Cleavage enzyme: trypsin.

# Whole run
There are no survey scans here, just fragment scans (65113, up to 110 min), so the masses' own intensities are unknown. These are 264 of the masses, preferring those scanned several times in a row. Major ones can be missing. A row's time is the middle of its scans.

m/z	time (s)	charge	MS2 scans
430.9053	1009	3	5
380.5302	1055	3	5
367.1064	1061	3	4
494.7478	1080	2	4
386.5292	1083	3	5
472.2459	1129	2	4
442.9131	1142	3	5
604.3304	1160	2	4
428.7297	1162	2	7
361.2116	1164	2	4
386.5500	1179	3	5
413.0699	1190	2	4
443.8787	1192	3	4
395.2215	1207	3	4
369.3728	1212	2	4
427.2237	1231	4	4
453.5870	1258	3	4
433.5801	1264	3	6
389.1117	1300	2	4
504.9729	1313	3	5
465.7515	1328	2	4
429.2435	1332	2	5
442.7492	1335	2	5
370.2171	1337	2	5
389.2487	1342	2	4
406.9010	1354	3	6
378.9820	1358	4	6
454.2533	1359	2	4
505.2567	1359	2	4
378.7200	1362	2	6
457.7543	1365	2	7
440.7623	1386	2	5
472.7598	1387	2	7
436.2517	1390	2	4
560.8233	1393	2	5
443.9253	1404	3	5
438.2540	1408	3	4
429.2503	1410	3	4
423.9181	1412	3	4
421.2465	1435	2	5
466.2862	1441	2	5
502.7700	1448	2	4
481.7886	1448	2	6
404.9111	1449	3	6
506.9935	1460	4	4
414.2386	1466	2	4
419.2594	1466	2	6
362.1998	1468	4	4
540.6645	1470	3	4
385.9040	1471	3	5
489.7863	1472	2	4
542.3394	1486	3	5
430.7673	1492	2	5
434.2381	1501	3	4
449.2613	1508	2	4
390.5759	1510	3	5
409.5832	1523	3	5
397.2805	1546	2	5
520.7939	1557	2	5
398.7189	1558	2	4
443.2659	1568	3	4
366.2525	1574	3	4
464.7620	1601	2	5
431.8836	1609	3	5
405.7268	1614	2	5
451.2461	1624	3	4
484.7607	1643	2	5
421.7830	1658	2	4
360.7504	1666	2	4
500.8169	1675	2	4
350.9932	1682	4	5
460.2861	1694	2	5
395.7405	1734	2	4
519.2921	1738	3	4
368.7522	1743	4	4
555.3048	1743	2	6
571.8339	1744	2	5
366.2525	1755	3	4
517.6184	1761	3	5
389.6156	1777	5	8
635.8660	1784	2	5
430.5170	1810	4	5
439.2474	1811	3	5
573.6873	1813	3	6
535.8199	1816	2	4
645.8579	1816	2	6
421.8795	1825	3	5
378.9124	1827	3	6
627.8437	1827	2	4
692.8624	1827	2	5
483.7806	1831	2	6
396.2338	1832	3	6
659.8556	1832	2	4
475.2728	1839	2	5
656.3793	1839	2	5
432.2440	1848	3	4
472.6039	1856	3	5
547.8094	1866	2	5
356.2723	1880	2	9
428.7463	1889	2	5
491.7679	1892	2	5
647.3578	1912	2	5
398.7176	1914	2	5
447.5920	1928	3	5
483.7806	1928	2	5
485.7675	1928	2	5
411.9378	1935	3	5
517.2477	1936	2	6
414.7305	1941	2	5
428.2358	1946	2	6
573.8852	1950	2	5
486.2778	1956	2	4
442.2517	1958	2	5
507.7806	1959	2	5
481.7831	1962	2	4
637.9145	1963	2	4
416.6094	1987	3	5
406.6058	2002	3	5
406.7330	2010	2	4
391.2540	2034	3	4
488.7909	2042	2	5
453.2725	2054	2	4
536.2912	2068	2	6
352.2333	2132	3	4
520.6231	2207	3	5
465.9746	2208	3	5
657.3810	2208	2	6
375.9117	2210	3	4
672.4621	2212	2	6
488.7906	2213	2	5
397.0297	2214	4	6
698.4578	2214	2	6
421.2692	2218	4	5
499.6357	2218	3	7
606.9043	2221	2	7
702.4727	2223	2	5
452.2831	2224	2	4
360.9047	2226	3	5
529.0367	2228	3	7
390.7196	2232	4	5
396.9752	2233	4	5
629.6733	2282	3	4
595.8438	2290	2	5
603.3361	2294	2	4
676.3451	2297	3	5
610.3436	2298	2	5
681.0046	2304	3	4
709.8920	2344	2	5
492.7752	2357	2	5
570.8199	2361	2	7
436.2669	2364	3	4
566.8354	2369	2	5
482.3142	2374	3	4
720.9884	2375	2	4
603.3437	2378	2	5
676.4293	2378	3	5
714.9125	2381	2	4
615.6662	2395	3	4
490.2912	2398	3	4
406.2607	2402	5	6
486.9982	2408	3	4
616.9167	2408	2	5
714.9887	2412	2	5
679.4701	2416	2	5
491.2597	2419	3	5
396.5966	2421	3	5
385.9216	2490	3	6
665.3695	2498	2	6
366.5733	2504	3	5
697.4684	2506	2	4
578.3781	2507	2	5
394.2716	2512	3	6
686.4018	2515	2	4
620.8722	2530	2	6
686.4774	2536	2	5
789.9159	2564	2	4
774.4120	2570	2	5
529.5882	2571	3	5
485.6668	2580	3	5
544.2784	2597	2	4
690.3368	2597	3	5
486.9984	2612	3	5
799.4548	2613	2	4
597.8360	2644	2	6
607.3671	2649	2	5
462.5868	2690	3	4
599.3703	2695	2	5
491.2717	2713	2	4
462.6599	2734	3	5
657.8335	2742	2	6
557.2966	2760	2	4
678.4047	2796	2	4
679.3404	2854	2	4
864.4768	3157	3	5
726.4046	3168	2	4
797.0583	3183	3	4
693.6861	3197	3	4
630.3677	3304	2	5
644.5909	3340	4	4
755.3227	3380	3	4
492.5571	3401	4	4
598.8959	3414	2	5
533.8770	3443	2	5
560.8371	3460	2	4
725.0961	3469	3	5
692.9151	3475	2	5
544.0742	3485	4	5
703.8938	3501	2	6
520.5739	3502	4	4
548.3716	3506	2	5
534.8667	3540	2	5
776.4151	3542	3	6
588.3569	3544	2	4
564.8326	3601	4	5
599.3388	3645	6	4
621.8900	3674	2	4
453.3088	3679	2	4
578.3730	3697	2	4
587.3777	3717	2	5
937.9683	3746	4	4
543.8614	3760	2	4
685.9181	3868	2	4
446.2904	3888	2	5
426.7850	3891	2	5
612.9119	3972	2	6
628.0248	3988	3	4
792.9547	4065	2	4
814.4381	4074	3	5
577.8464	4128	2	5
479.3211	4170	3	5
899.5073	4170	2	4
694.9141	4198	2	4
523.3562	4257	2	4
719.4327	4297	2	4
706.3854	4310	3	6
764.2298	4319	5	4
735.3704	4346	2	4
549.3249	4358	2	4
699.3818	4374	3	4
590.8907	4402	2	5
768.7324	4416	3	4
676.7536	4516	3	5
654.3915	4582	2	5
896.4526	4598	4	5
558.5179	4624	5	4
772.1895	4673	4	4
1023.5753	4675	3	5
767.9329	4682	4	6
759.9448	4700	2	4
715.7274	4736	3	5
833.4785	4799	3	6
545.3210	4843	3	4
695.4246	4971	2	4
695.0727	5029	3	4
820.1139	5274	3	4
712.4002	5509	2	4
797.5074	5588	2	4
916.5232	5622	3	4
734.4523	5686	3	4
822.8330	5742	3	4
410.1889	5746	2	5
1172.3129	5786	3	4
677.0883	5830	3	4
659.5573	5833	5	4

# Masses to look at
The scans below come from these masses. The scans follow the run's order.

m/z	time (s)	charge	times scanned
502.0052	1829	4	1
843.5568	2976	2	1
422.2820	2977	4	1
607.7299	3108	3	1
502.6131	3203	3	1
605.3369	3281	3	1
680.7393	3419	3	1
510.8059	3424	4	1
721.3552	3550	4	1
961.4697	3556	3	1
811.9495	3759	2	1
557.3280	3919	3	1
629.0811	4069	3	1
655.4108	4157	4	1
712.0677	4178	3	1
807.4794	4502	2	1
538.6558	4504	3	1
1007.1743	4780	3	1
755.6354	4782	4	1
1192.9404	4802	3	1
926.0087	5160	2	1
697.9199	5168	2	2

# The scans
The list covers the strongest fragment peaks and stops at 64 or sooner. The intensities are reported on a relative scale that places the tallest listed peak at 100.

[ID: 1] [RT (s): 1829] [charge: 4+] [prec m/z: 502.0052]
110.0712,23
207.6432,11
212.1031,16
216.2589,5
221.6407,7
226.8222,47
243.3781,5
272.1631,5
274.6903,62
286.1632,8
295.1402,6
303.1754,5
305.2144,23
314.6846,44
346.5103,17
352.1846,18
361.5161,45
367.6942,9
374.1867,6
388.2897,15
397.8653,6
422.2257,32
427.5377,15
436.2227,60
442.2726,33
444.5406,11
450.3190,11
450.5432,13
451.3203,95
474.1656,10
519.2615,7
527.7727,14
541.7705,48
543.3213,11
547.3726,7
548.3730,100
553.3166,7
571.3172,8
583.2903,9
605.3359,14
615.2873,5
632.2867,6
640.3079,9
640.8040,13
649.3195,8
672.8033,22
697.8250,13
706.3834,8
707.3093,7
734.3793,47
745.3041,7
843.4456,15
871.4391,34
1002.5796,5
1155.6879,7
Marked peaks: 451.3203 y1 +K(+304.21) | 548.3730 y2 +P | 274.6903 y2++ | 519.2615 y6++ | 442.2726 b1 +(+304.21)-H | 221.6407 b1++ | 605.3359 b2 +Y | 303.1754 b2++ | 734.3793 b3 +E | 367.6942 b3++ | 871.4391 b4 +H | 436.2227 b4++ | 541.7705 b6++ +PN | 361.5161 b6+++ | 706.3834 a3 | 843.4456 a4 | 212.1031 PN internal | 110.0712 imm. H | 305.2144 whole tag
Top candidate: (+304.21)-HYEHPNEDMPK(+304.21) - 0.99

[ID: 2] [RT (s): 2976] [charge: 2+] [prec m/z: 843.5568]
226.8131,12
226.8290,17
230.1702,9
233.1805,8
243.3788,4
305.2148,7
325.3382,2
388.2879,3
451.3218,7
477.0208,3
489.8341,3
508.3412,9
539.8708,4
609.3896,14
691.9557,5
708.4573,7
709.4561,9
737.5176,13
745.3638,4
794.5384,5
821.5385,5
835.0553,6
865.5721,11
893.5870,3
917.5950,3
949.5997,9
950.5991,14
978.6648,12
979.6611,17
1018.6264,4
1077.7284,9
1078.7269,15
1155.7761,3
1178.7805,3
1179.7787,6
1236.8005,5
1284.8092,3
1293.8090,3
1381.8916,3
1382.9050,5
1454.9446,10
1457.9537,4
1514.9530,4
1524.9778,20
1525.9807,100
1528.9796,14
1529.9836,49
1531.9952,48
Marked peaks: 451.3218 y1 +K(+304.21) | 508.3412 y2 +G | 609.3896 y3 +T | 708.4573 y4 +V | 821.5385 y5 +I | 949.5997 y7 +GA | 737.5176 b1 +(+304.21)-K(+304.21) | 794.5384 b2 +G | 865.5721 b3 +A | 978.6648 b4 +I | 489.8341 b4++ | 1077.7284 b5 +V | 1178.7805 b6 +T | 305.2148 whole tag
Top candidate: (+304.21)-K(+304.21)GAIVTGK(+304.21) - 0.99

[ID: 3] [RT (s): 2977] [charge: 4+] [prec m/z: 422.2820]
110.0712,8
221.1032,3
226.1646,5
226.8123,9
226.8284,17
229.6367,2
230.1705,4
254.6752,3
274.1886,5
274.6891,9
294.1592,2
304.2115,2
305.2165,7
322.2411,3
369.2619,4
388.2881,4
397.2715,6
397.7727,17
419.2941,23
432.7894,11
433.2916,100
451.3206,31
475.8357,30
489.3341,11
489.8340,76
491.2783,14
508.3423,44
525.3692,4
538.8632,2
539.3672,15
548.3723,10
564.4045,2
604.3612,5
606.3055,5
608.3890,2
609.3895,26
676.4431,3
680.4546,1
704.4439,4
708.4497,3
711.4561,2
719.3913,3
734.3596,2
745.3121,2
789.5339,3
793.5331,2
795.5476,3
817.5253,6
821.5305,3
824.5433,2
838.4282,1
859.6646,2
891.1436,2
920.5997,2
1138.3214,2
Same neutral mass as scan 2, in a different charge state and at about the same time. Shared peaks include that scan's b4++, y1, y2 and y3.
Marked peaks: 451.3206 y1 +K(+304.21) | 226.1646 y1++ | 508.3423 y2 +G | 254.6752 y2++ | 609.3895 y3 +T | 369.2619 b1++ +(+304.21)-K(+304.21) | 397.7727 b2++ +G | 433.2916 b3++ +A | 489.8340 b4++ +I | 539.3672 b5++ +V | 305.2165 whole tag
Top candidate: (+304.21)-K(+304.21)GAIVTGK(+304.21) - 0.99

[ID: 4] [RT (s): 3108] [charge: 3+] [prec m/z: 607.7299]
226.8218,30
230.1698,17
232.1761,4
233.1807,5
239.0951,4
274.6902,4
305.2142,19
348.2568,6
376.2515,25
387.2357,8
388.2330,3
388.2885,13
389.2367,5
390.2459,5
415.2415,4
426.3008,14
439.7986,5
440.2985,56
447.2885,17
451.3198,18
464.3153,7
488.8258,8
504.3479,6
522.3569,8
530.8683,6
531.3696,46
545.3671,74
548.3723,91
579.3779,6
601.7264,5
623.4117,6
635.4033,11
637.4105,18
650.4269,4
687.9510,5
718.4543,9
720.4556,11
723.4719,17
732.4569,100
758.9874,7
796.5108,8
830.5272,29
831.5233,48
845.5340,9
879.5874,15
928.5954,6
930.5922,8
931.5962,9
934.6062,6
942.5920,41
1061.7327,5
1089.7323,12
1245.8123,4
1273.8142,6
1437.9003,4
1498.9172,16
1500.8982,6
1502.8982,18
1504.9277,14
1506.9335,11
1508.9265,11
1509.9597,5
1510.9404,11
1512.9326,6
Marked peaks: 451.3198 y1 +K(+304.21) | 548.3723 y2 +P | 274.6902 y2++ | 635.4033 y3 +S | 732.4569 y4 +P | 845.5340 y5 +L | 942.5920 y6 +P | 687.9510 y7++ +K(+304.21) | 723.4719 y8++ +A | 376.2515 b1 +(+304.21)-A | 447.2885 b2 +A | 879.5874 b3 +K(+304.21) | 440.2985 b3++ | 488.8258 b4++ +P | 1089.7323 b5 +L | 545.3671 b5++ | 1273.8142 b7 +PS | 637.4105 b7++ | 348.2568 a1 | 1061.7327 a5 | 1245.8123 a7 | 601.7264 precursor-H2O+++ | 504.3479 AK(+304.21) internal | 305.2142 whole tag
Top candidate: (+304.21)-AAK(+304.21)PLPSPK(+304.21) - 0.99

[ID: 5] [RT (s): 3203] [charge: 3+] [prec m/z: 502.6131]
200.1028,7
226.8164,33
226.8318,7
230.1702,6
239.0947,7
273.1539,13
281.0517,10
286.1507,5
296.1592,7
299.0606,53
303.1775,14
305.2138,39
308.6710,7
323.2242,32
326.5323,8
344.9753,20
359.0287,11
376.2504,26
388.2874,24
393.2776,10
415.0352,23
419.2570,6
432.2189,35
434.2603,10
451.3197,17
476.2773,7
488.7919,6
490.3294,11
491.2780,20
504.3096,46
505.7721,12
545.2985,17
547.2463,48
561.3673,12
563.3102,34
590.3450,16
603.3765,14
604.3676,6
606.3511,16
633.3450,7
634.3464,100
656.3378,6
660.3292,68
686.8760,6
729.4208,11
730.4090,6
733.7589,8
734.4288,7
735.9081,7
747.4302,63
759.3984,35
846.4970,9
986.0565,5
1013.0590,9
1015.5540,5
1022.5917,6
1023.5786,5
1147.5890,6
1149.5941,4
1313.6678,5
Marked peaks: 303.1775 y3 +AGR | 432.2189 y4 +E | 547.2463 y5 +D | 660.3292 y6 +I | 759.3984 y7 +V | 419.2570 b1 +(+304.21)-N | 476.2773 b2 +G | 563.3102 b3 +S | 634.3464 b4 +A | 747.4302 b5 +L | 846.4970 b6 +V | 286.1507 y3-NH3 | 545.2985 b3-H2O | 729.4208 b5-H2O | 730.4090 b5-NH3 | 606.3511 a4 | 305.2138 whole tag
Top candidate: (+304.21)-NGSALVIDEAGR - 0.99

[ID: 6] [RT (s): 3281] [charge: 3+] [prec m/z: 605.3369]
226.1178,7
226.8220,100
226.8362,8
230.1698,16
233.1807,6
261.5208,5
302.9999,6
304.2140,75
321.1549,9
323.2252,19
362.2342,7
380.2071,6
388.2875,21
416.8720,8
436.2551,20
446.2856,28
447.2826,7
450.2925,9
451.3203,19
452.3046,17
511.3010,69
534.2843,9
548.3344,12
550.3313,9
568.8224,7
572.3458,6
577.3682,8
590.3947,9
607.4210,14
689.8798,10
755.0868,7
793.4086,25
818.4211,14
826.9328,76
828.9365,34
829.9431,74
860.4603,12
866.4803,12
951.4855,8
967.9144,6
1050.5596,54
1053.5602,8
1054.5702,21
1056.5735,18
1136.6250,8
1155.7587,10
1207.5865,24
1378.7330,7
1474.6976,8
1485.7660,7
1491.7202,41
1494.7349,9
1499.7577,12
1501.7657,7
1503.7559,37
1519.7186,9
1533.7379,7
Marked peaks: 607.4210 y2 +K(+304.21)R | 304.2140 y2++ | 511.3010 y6++ | 1136.6250 y7 +D | 689.8798 y9++ +IE | 436.2551 b1 +(+304.21)-M | 793.4086 b4 +IED | 1207.5865 b8 | 590.3947 y2-NH3
Top candidate: (+304.21)-MIEDGELDK(+304.21)R - 0.90

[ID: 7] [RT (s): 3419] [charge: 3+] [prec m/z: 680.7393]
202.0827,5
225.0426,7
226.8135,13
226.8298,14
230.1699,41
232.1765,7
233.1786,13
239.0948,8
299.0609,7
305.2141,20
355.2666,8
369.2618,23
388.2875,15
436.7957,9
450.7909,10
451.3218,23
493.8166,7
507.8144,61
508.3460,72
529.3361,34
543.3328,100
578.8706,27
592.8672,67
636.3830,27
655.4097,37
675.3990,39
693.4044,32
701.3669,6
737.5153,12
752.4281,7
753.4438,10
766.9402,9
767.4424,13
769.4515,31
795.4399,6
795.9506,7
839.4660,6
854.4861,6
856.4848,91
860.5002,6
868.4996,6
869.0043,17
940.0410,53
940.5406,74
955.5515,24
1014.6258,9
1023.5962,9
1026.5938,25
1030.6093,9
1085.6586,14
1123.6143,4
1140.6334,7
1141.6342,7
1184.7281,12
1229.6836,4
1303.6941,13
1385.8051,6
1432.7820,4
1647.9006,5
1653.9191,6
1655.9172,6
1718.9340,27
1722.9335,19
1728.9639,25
Marked peaks: 451.3218 y1 +K(+304.21) | 508.3460 y2 +G | 655.4097 y3 +F | 769.4515 y4 +N | 856.4848 y5 +S | 955.5515 y6 +V | 1026.5938 y7 +A | 1140.6334 y8 +N | 1303.6941 y9 +Y | 737.5153 b1 +(+304.21)-K(+304.21) | 369.2618 b1++ | 450.7909 b2++ +Y | 1014.6258 b3 +N | 507.8144 b3++ | 1085.6586 b4 +A | 543.3328 b4++ | 1184.7281 b5 +V | 592.8672 b5++ | 636.3830 b6++ +S | 1385.8051 b7 +N | 693.4044 b7++ | 766.9402 b8++ +F | 752.4281 y4-NH3 | 1123.6143 y8-NH3 | 202.0827 SN internal | 305.2141 whole tag | 767.4424 b8++ isotope | 1141.6342 y8 isotope
Top candidate: (+304.21)-K(+304.21)YNAVSNFGK(+304.21) - 0.99

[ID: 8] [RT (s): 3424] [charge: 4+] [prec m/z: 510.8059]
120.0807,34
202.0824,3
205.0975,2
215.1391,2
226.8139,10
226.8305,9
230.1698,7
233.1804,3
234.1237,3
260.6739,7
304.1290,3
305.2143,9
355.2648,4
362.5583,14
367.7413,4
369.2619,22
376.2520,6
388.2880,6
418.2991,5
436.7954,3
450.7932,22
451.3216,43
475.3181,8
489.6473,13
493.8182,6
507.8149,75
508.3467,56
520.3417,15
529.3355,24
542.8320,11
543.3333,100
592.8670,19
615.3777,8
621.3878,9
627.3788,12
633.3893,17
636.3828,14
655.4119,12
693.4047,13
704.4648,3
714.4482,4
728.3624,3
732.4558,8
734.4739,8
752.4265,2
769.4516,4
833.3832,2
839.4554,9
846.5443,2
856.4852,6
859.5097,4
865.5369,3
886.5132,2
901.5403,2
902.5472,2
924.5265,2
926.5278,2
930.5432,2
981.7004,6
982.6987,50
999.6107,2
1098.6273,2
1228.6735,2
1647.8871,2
The same neutral mass as scan 7, at another charge and at about the same time. Recurring here: scan 7's b5++, b6++, b7++, y1, y2, y3, y4 and y5.
Marked peaks: 451.3216 y1 +K(+304.21) | 508.3467 y2 +G | 655.4119 y3 +F | 769.4516 y4 +N | 856.4852 y5 +S | 369.2619 b1++ +(+304.21)-K(+304.21) | 450.7932 b2++ +Y | 507.8149 b3++ +N | 543.3333 b4++ +A | 592.8670 b5++ +V | 636.3828 b6++ +S | 693.4047 b7++ +N | 752.4265 y4-NH3 | 839.4554 y5-NH3 | 627.3788 b6-H2O++ | 202.0824 SN internal | 205.0975 FG internal | 120.0807 imm. F | 305.2143 whole tag
Top candidate: (+304.21)-K(+304.21)YNAVSNFGK(+304.21) - 0.99

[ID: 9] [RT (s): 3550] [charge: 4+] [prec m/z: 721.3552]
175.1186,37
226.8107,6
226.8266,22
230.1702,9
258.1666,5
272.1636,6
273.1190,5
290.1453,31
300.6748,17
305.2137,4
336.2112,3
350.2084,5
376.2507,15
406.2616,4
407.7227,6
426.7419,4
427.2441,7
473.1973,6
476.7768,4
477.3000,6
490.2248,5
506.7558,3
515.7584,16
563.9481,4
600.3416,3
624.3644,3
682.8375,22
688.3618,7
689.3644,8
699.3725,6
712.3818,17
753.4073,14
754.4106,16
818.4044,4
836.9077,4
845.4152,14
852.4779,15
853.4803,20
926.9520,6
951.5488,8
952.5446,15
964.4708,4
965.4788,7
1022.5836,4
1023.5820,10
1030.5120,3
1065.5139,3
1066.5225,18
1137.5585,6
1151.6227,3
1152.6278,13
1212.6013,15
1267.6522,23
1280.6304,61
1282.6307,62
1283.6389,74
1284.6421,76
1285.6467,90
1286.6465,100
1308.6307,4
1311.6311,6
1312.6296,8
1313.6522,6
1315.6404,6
Marked peaks: 175.1186 y1 +R | 682.8375 y11++ | 845.4152 y14++ +PLD | 563.9481 y14+++ | 926.9520 y15++ +Y | 406.2616 b1 +(+304.21)-T | 272.1636 b2++ +H | 600.3416 b3 +G | 300.6748 b3++ | 350.2084 b4++ +V | 407.7227 b5++ +D | 1030.5120 b7 +TD | 515.7584 b7++ | 836.9077 y14-NH3++ | 506.7558 b7-H2O++ | 305.2137 whole tag
Top candidate: (+304.21)-THGVDTDYPLDHEFITGGEYRR - 0.90
Probably co-isolated: (+304.21)-ATFEVVAEDR/2 at m/z 720.89, with 290.1453 y2 | 477.3000 b2 | 490.2248 y4 | 624.3644 b3 | 688.3618 y6 | 753.4073 b4 | 852.4779 b5 | 951.5488 b6 | 964.4708 y8 | 1022.5836 b7 | 1065.5139 y9 | 1151.6227 b8

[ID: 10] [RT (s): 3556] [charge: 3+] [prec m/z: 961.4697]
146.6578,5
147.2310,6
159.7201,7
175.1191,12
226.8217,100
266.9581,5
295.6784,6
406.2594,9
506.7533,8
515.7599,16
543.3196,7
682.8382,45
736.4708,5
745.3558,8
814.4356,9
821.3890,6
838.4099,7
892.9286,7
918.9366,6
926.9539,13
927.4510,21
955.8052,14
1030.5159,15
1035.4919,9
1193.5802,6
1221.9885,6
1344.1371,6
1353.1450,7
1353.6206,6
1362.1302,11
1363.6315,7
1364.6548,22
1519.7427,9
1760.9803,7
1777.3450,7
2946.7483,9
The same neutral mass as scan 9, at another charge and at about the same time. The peaks in common include that scan's b1, b7, b7++, y1, y11++ and y15++.
Marked peaks: 175.1191 y1 +R | 838.4099 y7 | 1364.6548 y11 | 682.8382 y11++ | 926.9539 y15++ | 406.2594 b1 +(+304.21)-T | 543.3196 b2 +H | 814.4356 b5 +GVD | 1030.5159 b7 +TD | 515.7599 b7++ | 1193.5802 b8 +Y | 892.9286 b13++ | 821.3890 y7-NH3 | 506.7533 b7-H2O++ | 955.8052 precursor-NH3+++ | 927.4510 y15++ isotope
Top candidate: (+304.21)-THGVDTDYPLDHEFITGGEYRR - 0.90

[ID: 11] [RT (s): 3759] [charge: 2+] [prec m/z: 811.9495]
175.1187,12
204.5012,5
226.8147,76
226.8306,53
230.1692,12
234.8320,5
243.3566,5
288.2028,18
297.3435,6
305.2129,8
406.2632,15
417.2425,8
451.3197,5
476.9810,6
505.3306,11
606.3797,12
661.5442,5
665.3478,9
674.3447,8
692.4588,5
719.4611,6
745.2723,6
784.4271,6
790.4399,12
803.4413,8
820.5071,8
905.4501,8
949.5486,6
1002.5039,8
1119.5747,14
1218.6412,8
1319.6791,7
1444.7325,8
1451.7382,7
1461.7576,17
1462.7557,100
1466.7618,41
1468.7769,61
Marked peaks: 175.1187 y1 +R | 288.2028 y2 +L | 417.2425 y3 +E | 674.3447 y6 +AGE | 406.2632 b1 +(+304.21)-T | 505.3306 b2 +V | 606.3797 b3 +T | 719.4611 b4 +L | 820.5071 b5 +T | 949.5486 b6 +E | 803.4413 precursor-NH3++ | 305.2129 whole tag
Top candidate: (+304.21)-TVTLTEAGEELR - 0.99

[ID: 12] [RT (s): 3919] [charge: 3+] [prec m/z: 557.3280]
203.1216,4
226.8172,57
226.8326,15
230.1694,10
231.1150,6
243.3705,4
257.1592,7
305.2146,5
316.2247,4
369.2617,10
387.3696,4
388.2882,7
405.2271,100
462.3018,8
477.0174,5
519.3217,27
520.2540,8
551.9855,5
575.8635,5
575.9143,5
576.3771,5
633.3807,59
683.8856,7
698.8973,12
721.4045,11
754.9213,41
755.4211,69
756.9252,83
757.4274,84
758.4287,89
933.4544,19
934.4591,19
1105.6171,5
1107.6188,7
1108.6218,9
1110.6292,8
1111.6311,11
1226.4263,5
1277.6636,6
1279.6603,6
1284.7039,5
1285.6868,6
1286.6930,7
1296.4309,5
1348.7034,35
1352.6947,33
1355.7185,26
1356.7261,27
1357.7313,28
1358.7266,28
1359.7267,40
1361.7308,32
Marked peaks: 405.2271 y3 +MVR | 520.2540 y4 +D | 933.4544 y7 +WNI | 369.2617 b1++ +(+304.21)-K(+304.21) | 462.3018 b2++ +W | 519.3217 b3++ +N | 575.8635 b4++ +I | 633.3807 b5++ +D | 698.8973 b6++ +M | 257.1592 y2-NH3 | 305.2146 whole tag | 934.4591 y7 isotope
Top candidate: (+304.21)-K(+304.21)WNIDMVR - 0.99

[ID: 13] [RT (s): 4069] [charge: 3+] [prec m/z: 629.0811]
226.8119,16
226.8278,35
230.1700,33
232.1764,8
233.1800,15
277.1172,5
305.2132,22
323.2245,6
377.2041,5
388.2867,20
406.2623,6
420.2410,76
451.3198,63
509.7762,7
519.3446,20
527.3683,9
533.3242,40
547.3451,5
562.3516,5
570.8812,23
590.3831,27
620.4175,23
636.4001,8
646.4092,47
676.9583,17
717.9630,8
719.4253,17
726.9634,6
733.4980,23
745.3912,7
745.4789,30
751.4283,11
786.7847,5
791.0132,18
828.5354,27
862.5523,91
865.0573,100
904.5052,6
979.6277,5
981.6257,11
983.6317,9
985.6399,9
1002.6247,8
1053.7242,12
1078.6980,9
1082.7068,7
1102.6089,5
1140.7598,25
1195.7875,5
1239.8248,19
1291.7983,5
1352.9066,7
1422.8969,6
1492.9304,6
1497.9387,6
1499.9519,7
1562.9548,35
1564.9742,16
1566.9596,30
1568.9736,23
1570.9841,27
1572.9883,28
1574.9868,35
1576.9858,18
Marked peaks: 451.3198 y1 +K(+304.21) | 1053.7242 y4 +GLK(+304.21) | 527.3683 y4++ | 1140.7598 y5 +S | 570.8812 y5++ | 1239.8248 y6 +V | 620.4175 y6++ | 1352.9066 y7 +I | 676.9583 y7++ | 733.4980 y8++ +I | 420.2410 b1 +(+304.21)-D | 533.3242 b2 +I | 646.4092 b3 +I | 745.4789 b4 +V | 1002.6247 b7 +SGL | 717.9630 b8++ +K(+304.21) | 305.2132 whole tag
Top candidate: (+304.21)-DIIVSGLK(+304.21)K(+304.21) - 0.99
Probably co-isolated: (+304.21)-TLAEGQNVEFEIQDGQK(+304.21)/4 at m/z 629.34, with 519.3446 b2 | 590.3831 b3 | 636.4001 y3 | 719.4253 b4 | 751.4283 y4 | 904.5052 b6

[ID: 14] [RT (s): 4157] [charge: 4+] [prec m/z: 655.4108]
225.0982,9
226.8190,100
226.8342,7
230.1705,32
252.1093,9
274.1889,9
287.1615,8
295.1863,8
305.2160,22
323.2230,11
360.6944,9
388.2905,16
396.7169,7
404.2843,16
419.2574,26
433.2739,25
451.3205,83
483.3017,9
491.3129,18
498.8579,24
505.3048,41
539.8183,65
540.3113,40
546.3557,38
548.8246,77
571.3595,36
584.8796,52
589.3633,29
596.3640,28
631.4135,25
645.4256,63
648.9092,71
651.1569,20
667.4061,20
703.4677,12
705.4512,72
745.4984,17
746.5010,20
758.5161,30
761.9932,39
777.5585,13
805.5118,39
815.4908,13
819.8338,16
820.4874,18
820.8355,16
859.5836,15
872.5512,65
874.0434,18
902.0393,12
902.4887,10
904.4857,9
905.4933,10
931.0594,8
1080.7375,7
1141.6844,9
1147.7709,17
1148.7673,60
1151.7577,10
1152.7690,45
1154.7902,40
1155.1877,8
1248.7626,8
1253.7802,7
Marked peaks: 451.3205 y1 +K(+304.21) | 498.8579 y3++ +LK(+304.21) | 584.8796 y5++ +GD | 648.9092 y6++ +Q | 705.4512 y7++ +I | 761.9932 y8++ +L | 805.5118 y9++ +S | 874.0434 y10++ +H | 931.0594 y11++ +N | 433.2739 b1 +(+304.21)-Q | 546.3557 b2 +L | 645.4256 b3 +V | 758.5161 b4 +L | 872.5512 b5 +N | 505.3048 b6++ +H | 548.8246 b7++ +S | 539.8183 b7-H2O++ | 540.3113 b7-NH3++ | 596.3640 b8-H2O++ | 651.1569 precursor-NH3++++ | 225.0982 HS internal | 252.1093 NH internal | 305.2160 whole tag
Top candidate: (+304.21)-QLVLNHSLIQGDLK(+304.21)K(+304.21) - 0.99

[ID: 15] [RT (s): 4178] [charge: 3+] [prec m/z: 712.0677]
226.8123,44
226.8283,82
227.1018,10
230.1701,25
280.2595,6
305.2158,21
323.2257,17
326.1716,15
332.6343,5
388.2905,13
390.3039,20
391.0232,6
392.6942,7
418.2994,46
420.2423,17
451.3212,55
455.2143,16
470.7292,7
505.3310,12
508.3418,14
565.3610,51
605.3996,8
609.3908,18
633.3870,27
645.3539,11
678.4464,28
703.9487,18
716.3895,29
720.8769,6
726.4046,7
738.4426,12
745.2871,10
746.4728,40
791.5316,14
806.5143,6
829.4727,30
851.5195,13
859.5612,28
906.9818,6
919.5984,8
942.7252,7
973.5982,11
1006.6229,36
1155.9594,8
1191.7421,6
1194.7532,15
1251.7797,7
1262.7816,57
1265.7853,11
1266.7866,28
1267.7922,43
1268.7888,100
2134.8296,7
Marked peaks: 451.3212 y1 +K(+304.21) | 508.3418 y2 +G | 609.3908 y3 +T | 851.5195 y5 +LE | 420.2423 b1 +(+304.21)-D | 645.3539 b3 +PQ | 716.3895 b4 +A | 829.4727 b5 +I | 305.2158 whole tag
Top candidate: (+304.21)-DPQAIPEVELETGK(+304.21) - 0.99

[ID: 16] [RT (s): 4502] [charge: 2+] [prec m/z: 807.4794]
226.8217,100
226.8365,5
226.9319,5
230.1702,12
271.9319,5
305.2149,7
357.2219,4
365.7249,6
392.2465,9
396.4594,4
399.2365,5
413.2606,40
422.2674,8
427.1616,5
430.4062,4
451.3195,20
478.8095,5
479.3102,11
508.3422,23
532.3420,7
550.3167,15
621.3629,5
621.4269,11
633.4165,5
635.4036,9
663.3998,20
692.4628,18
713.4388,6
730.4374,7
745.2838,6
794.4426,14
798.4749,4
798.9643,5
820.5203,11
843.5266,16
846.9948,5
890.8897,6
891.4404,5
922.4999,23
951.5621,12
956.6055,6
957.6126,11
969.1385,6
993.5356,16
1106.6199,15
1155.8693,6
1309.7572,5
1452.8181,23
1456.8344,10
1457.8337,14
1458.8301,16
Marked peaks: 451.3195 y1 +K(+304.21) | 508.3422 y2 +G | 621.4269 y3 +L | 692.4628 y4 +A | 820.5203 y5 +Q | 951.5621 y6 +M | 392.2465 b1 +(+304.21)-S | 550.3167 b3 +SA | 663.3998 b4 +L | 794.4426 b5 +M | 922.4999 b6 +Q | 993.5356 b7 +A | 1106.6199 b8 +L | 635.4036 a4 | 798.4749 precursor-H2O++ | 798.9643 precursor-NH3++ | 305.2149 whole tag
Top candidate: (+304.21)-SSALMQALGK(+304.21) - 0.99

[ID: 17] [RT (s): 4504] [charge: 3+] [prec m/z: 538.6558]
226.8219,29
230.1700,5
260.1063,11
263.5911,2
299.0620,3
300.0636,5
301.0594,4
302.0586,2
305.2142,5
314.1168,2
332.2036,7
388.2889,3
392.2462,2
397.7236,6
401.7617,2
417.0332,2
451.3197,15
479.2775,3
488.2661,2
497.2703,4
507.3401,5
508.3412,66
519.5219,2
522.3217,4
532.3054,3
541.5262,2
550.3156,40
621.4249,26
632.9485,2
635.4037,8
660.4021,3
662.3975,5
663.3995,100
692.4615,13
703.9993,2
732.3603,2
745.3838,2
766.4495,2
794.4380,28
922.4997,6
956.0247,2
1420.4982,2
The same neutral mass as scan 16, in a different charge state and at about the same time. Shared peaks include scan 16's b3, b4, b5, b6, y1, y2, y3 and y4.
Marked peaks: 451.3197 y1 +K(+304.21) | 508.3412 y2 +G | 621.4249 y3 +L | 692.4615 y4 +A | 392.2462 b1 +(+304.21)-S | 479.2775 b2 +S | 550.3156 b3 +A | 663.3995 b4 +L | 794.4380 b5 +M | 922.4997 b6 +Q | 532.3054 b3-H2O | 522.3217 a3 | 635.4037 a4 | 766.4495 a5 | 260.1063 MQ internal | 305.2142 whole tag
Top candidate: (+304.21)-SSALMQALGK(+304.21) - 0.99

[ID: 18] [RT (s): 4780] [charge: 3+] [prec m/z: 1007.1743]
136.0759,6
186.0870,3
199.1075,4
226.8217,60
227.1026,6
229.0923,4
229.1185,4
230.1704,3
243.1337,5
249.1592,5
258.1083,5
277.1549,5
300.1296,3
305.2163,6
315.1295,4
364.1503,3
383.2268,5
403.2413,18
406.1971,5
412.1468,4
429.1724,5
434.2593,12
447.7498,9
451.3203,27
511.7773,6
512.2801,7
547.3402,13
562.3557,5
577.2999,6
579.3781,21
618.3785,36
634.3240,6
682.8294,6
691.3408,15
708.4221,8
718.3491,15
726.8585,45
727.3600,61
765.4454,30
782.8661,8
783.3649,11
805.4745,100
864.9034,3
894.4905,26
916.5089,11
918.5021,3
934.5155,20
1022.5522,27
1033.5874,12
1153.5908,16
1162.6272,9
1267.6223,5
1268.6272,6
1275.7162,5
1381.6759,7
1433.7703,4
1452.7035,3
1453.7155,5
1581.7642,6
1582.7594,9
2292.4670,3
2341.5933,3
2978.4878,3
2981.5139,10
Marked peaks: 451.3203 y1 +K(+304.21) | 579.3781 y2 +Q | 708.4221 y3 +E | 805.4745 y4 +P | 403.2413 y4++ | 934.5155 y5 +E | 1033.5874 y6 +V | 1162.6272 y7 +E | 1275.7162 y8 +I | 434.2593 b1 +(+304.21)-E | 547.3402 b2 +L | 618.3785 b3 +A | 765.4454 b4 +F | 894.4905 b5 +E | 1022.5522 b6 +Q | 1153.5908 b7 +M | 1267.6223 b8 +N | 1381.6759 b9 +N | 1452.7035 b10 +A | 1581.7642 b11 +E | 562.3557 y2-NH3 | 916.5089 y5-H2O | 186.0870 NA internal | 199.1075 EP-CO internal | 227.1026 EP internal | 229.0923 NN internal | 229.1185 EV internal | 243.1337 IE internal | 249.1592 YI-CO internal | 258.1083 EQ internal | 277.1549 YI internal | 300.1296 NNA internal | 315.1295 NAE internal | 364.1503 AEY internal | 406.1971 EYI internal | 429.1724 NNAE internal | 136.0759 imm. Y | 305.2163 whole tag | 1268.6272 b8 isotope | 1453.7155 b10 isotope | 1582.7594 b11 isotope
Top candidate: (+304.21)-ELAFEQMNNAEYIEVEPEQK(+304.21) - 0.99

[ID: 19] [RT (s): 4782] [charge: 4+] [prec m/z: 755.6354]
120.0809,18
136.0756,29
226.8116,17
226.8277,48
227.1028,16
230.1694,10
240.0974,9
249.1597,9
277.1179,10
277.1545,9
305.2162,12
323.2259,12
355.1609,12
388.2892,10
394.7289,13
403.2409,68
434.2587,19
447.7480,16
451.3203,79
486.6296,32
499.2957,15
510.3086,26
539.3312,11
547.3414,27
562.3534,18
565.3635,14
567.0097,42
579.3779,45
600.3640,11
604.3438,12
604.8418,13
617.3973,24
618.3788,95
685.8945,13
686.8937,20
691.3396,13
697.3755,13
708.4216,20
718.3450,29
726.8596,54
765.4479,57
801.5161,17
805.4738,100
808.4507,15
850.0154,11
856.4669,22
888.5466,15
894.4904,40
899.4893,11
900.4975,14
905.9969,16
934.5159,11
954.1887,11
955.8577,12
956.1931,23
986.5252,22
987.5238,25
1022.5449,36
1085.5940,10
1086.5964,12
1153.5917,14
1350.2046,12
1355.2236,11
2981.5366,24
The same neutral mass as scan 18, in a different charge state and at about the same time. Shared peaks include scan 18's b6, b7, y1, y2, y3, y4, y4++ and y5.
Marked peaks: 451.3203 y1 +K(+304.21) | 579.3779 y2 +Q | 708.4216 y3 +E | 805.4738 y4 +P | 403.2409 y4++ | 934.5159 y5 +E | 434.2587 b1 +(+304.21)-E | 547.3414 b2 +L | 618.3788 b3 +A | 765.4479 b4 +F | 894.4904 b5 +E | 1022.5449 b6 +Q | 1153.5917 b7 +M | 562.3534 y2-NH3 | 394.7289 y4-NH3++ | 600.3640 b3-H2O | 227.1028 EP internal | 249.1597 YI-CO internal | 277.1179 FE internal | 277.1545 YI internal | 355.1609 PEQ internal | 120.0809 imm. F | 136.0756 imm. Y | 305.2162 whole tag
Top candidate: (+304.21)-ELAFEQMNNAEYIEVEPEQK(+304.21) - 0.99

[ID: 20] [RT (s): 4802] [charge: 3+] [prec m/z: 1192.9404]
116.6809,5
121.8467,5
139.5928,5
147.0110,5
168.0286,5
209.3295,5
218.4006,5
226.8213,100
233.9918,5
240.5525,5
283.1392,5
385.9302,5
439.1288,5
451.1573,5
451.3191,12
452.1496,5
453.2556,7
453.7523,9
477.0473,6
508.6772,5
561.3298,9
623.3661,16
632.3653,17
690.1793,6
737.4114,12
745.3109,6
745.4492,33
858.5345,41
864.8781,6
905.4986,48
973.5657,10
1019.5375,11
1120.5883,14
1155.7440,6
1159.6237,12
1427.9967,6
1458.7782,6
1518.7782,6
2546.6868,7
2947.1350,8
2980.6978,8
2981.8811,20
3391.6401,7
Marked peaks: 451.3191 y1 +K(+304.21) | 623.3661 y3 +GD | 737.4114 y4 +N | 905.4986 y6 +PA | 453.2556 y6++ | 1019.5375 y7 +N | 1120.5883 y8 +T | 561.3298 b2 +(+304.21)-QQ | 632.3653 b3 +A | 745.4492 b4 +L | 858.5345 b5 +I | 973.5657 b6 +N(+0.98) | 1159.6237 b8 +GE | 1458.7782 b10 +WL | 283.1392 NPA internal
Top candidate: (+304.21)-QQALIN(+0.98)GEWLDANNGEAIDVTNPANGDK(+304.21) - 0.99

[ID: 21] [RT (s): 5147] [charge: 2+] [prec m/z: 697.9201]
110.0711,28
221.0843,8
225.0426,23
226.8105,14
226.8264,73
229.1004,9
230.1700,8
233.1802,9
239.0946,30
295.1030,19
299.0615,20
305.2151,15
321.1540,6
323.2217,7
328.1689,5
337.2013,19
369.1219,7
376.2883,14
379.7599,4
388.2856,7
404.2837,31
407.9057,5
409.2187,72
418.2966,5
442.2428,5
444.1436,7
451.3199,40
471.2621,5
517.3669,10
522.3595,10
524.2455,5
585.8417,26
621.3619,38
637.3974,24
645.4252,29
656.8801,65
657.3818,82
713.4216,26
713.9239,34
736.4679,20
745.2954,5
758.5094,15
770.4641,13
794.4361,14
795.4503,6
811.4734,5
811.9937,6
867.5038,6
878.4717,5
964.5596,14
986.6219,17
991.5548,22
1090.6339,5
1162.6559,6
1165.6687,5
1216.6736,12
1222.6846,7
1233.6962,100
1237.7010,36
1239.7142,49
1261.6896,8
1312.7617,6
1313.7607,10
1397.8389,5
Marked peaks: 409.2187 y3 +AYR | 524.2455 y4 +N(+0.98) | 878.4717 y7 +QLI | 991.5548 y8 +L | 404.2837 b1 +(+304.21)-V | 517.3669 b2 +L | 645.4252 b3 +Q | 758.5094 b4 +L | 986.6219 b6 +IN(+0.98) | 321.1540 y2-NH3 | 376.2883 a1 | 305.2151 whole tag
Top candidate: (+304.21)-VLQLIN(+0.98)AYR - 0.99

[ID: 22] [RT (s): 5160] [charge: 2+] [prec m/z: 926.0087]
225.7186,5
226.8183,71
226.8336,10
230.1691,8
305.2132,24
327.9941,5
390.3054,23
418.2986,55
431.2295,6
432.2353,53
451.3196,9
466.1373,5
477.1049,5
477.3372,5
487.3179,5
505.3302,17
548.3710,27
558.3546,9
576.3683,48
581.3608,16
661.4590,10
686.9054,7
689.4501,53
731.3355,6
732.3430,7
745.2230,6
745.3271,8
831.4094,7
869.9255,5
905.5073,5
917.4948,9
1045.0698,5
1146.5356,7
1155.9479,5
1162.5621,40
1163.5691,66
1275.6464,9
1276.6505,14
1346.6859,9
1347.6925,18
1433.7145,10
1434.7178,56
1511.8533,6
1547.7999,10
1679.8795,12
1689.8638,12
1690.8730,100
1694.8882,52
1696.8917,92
Marked peaks: 432.2353 y3 +AWR | 732.3430 y6 +QGD | 831.4094 y7 +V | 1162.5621 y10 +PSF | 1275.6464 y11 +L | 1346.6859 y12 +A | 1433.7145 y13 +S | 418.2986 b1 +(+304.21)-L | 505.3302 b2 +S | 576.3683 b3 +A | 689.4501 b4 +L | 487.3179 b2-H2O | 558.3546 b3-H2O | 390.3054 a1 | 477.3372 a2 | 548.3710 a3 | 661.4590 a4 | 917.4948 precursor-NH3++ | 431.2295 PSFV internal | 305.2132 whole tag | 1276.6505 y11 isotope
Top candidate: (+304.21)-LSALPSFVQGDAWR - 0.99

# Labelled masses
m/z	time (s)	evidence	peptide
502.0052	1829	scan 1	(+304.21)-HYEHPNEDMPK(+304.21)
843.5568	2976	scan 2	(+304.21)-K(+304.21)GAIVTGK(+304.21)
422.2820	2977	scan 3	(+304.21)-K(+304.21)GAIVTGK(+304.21)
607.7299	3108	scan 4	(+304.21)-AAK(+304.21)PLPSPK(+304.21)
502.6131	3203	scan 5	(+304.21)-NGSALVIDEAGR
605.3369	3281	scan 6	(+304.21)-MIEDGELDK(+304.21)R
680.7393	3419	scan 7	(+304.21)-K(+304.21)YNAVSNFGK(+304.21)
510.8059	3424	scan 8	(+304.21)-K(+304.21)YNAVSNFGK(+304.21)
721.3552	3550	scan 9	(+304.21)-THGVDTDYPLDHEFITGGEYRR
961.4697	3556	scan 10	(+304.21)-THGVDTDYPLDHEFITGGEYRR
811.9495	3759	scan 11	(+304.21)-TVTLTEAGEELR
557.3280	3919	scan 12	(+304.21)-K(+304.21)WNIDMVR
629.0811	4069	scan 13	(+304.21)-DIIVSGLK(+304.21)K(+304.21)
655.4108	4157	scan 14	(+304.21)-QLVLNHSLIQGDLK(+304.21)K(+304.21)
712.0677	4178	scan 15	(+304.21)-DPQAIPEVELETGK(+304.21)
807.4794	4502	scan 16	(+304.21)-SSALMQALGK(+304.21)
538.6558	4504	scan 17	(+304.21)-SSALMQALGK(+304.21)
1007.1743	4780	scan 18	(+304.21)-ELAFEQMNNAEYIEVEPEQK(+304.21)
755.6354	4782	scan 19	(+304.21)-ELAFEQMNNAEYIEVEPEQK(+304.21)
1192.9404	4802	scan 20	(+304.21)-QQALIN(+0.98)GEWLDANNGEAIDVTNPANGDK(+304.21)
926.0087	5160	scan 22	(+304.21)-LSALPSFVQGDAWR
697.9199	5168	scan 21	(+304.21)-VLQLIN(+0.98)AYR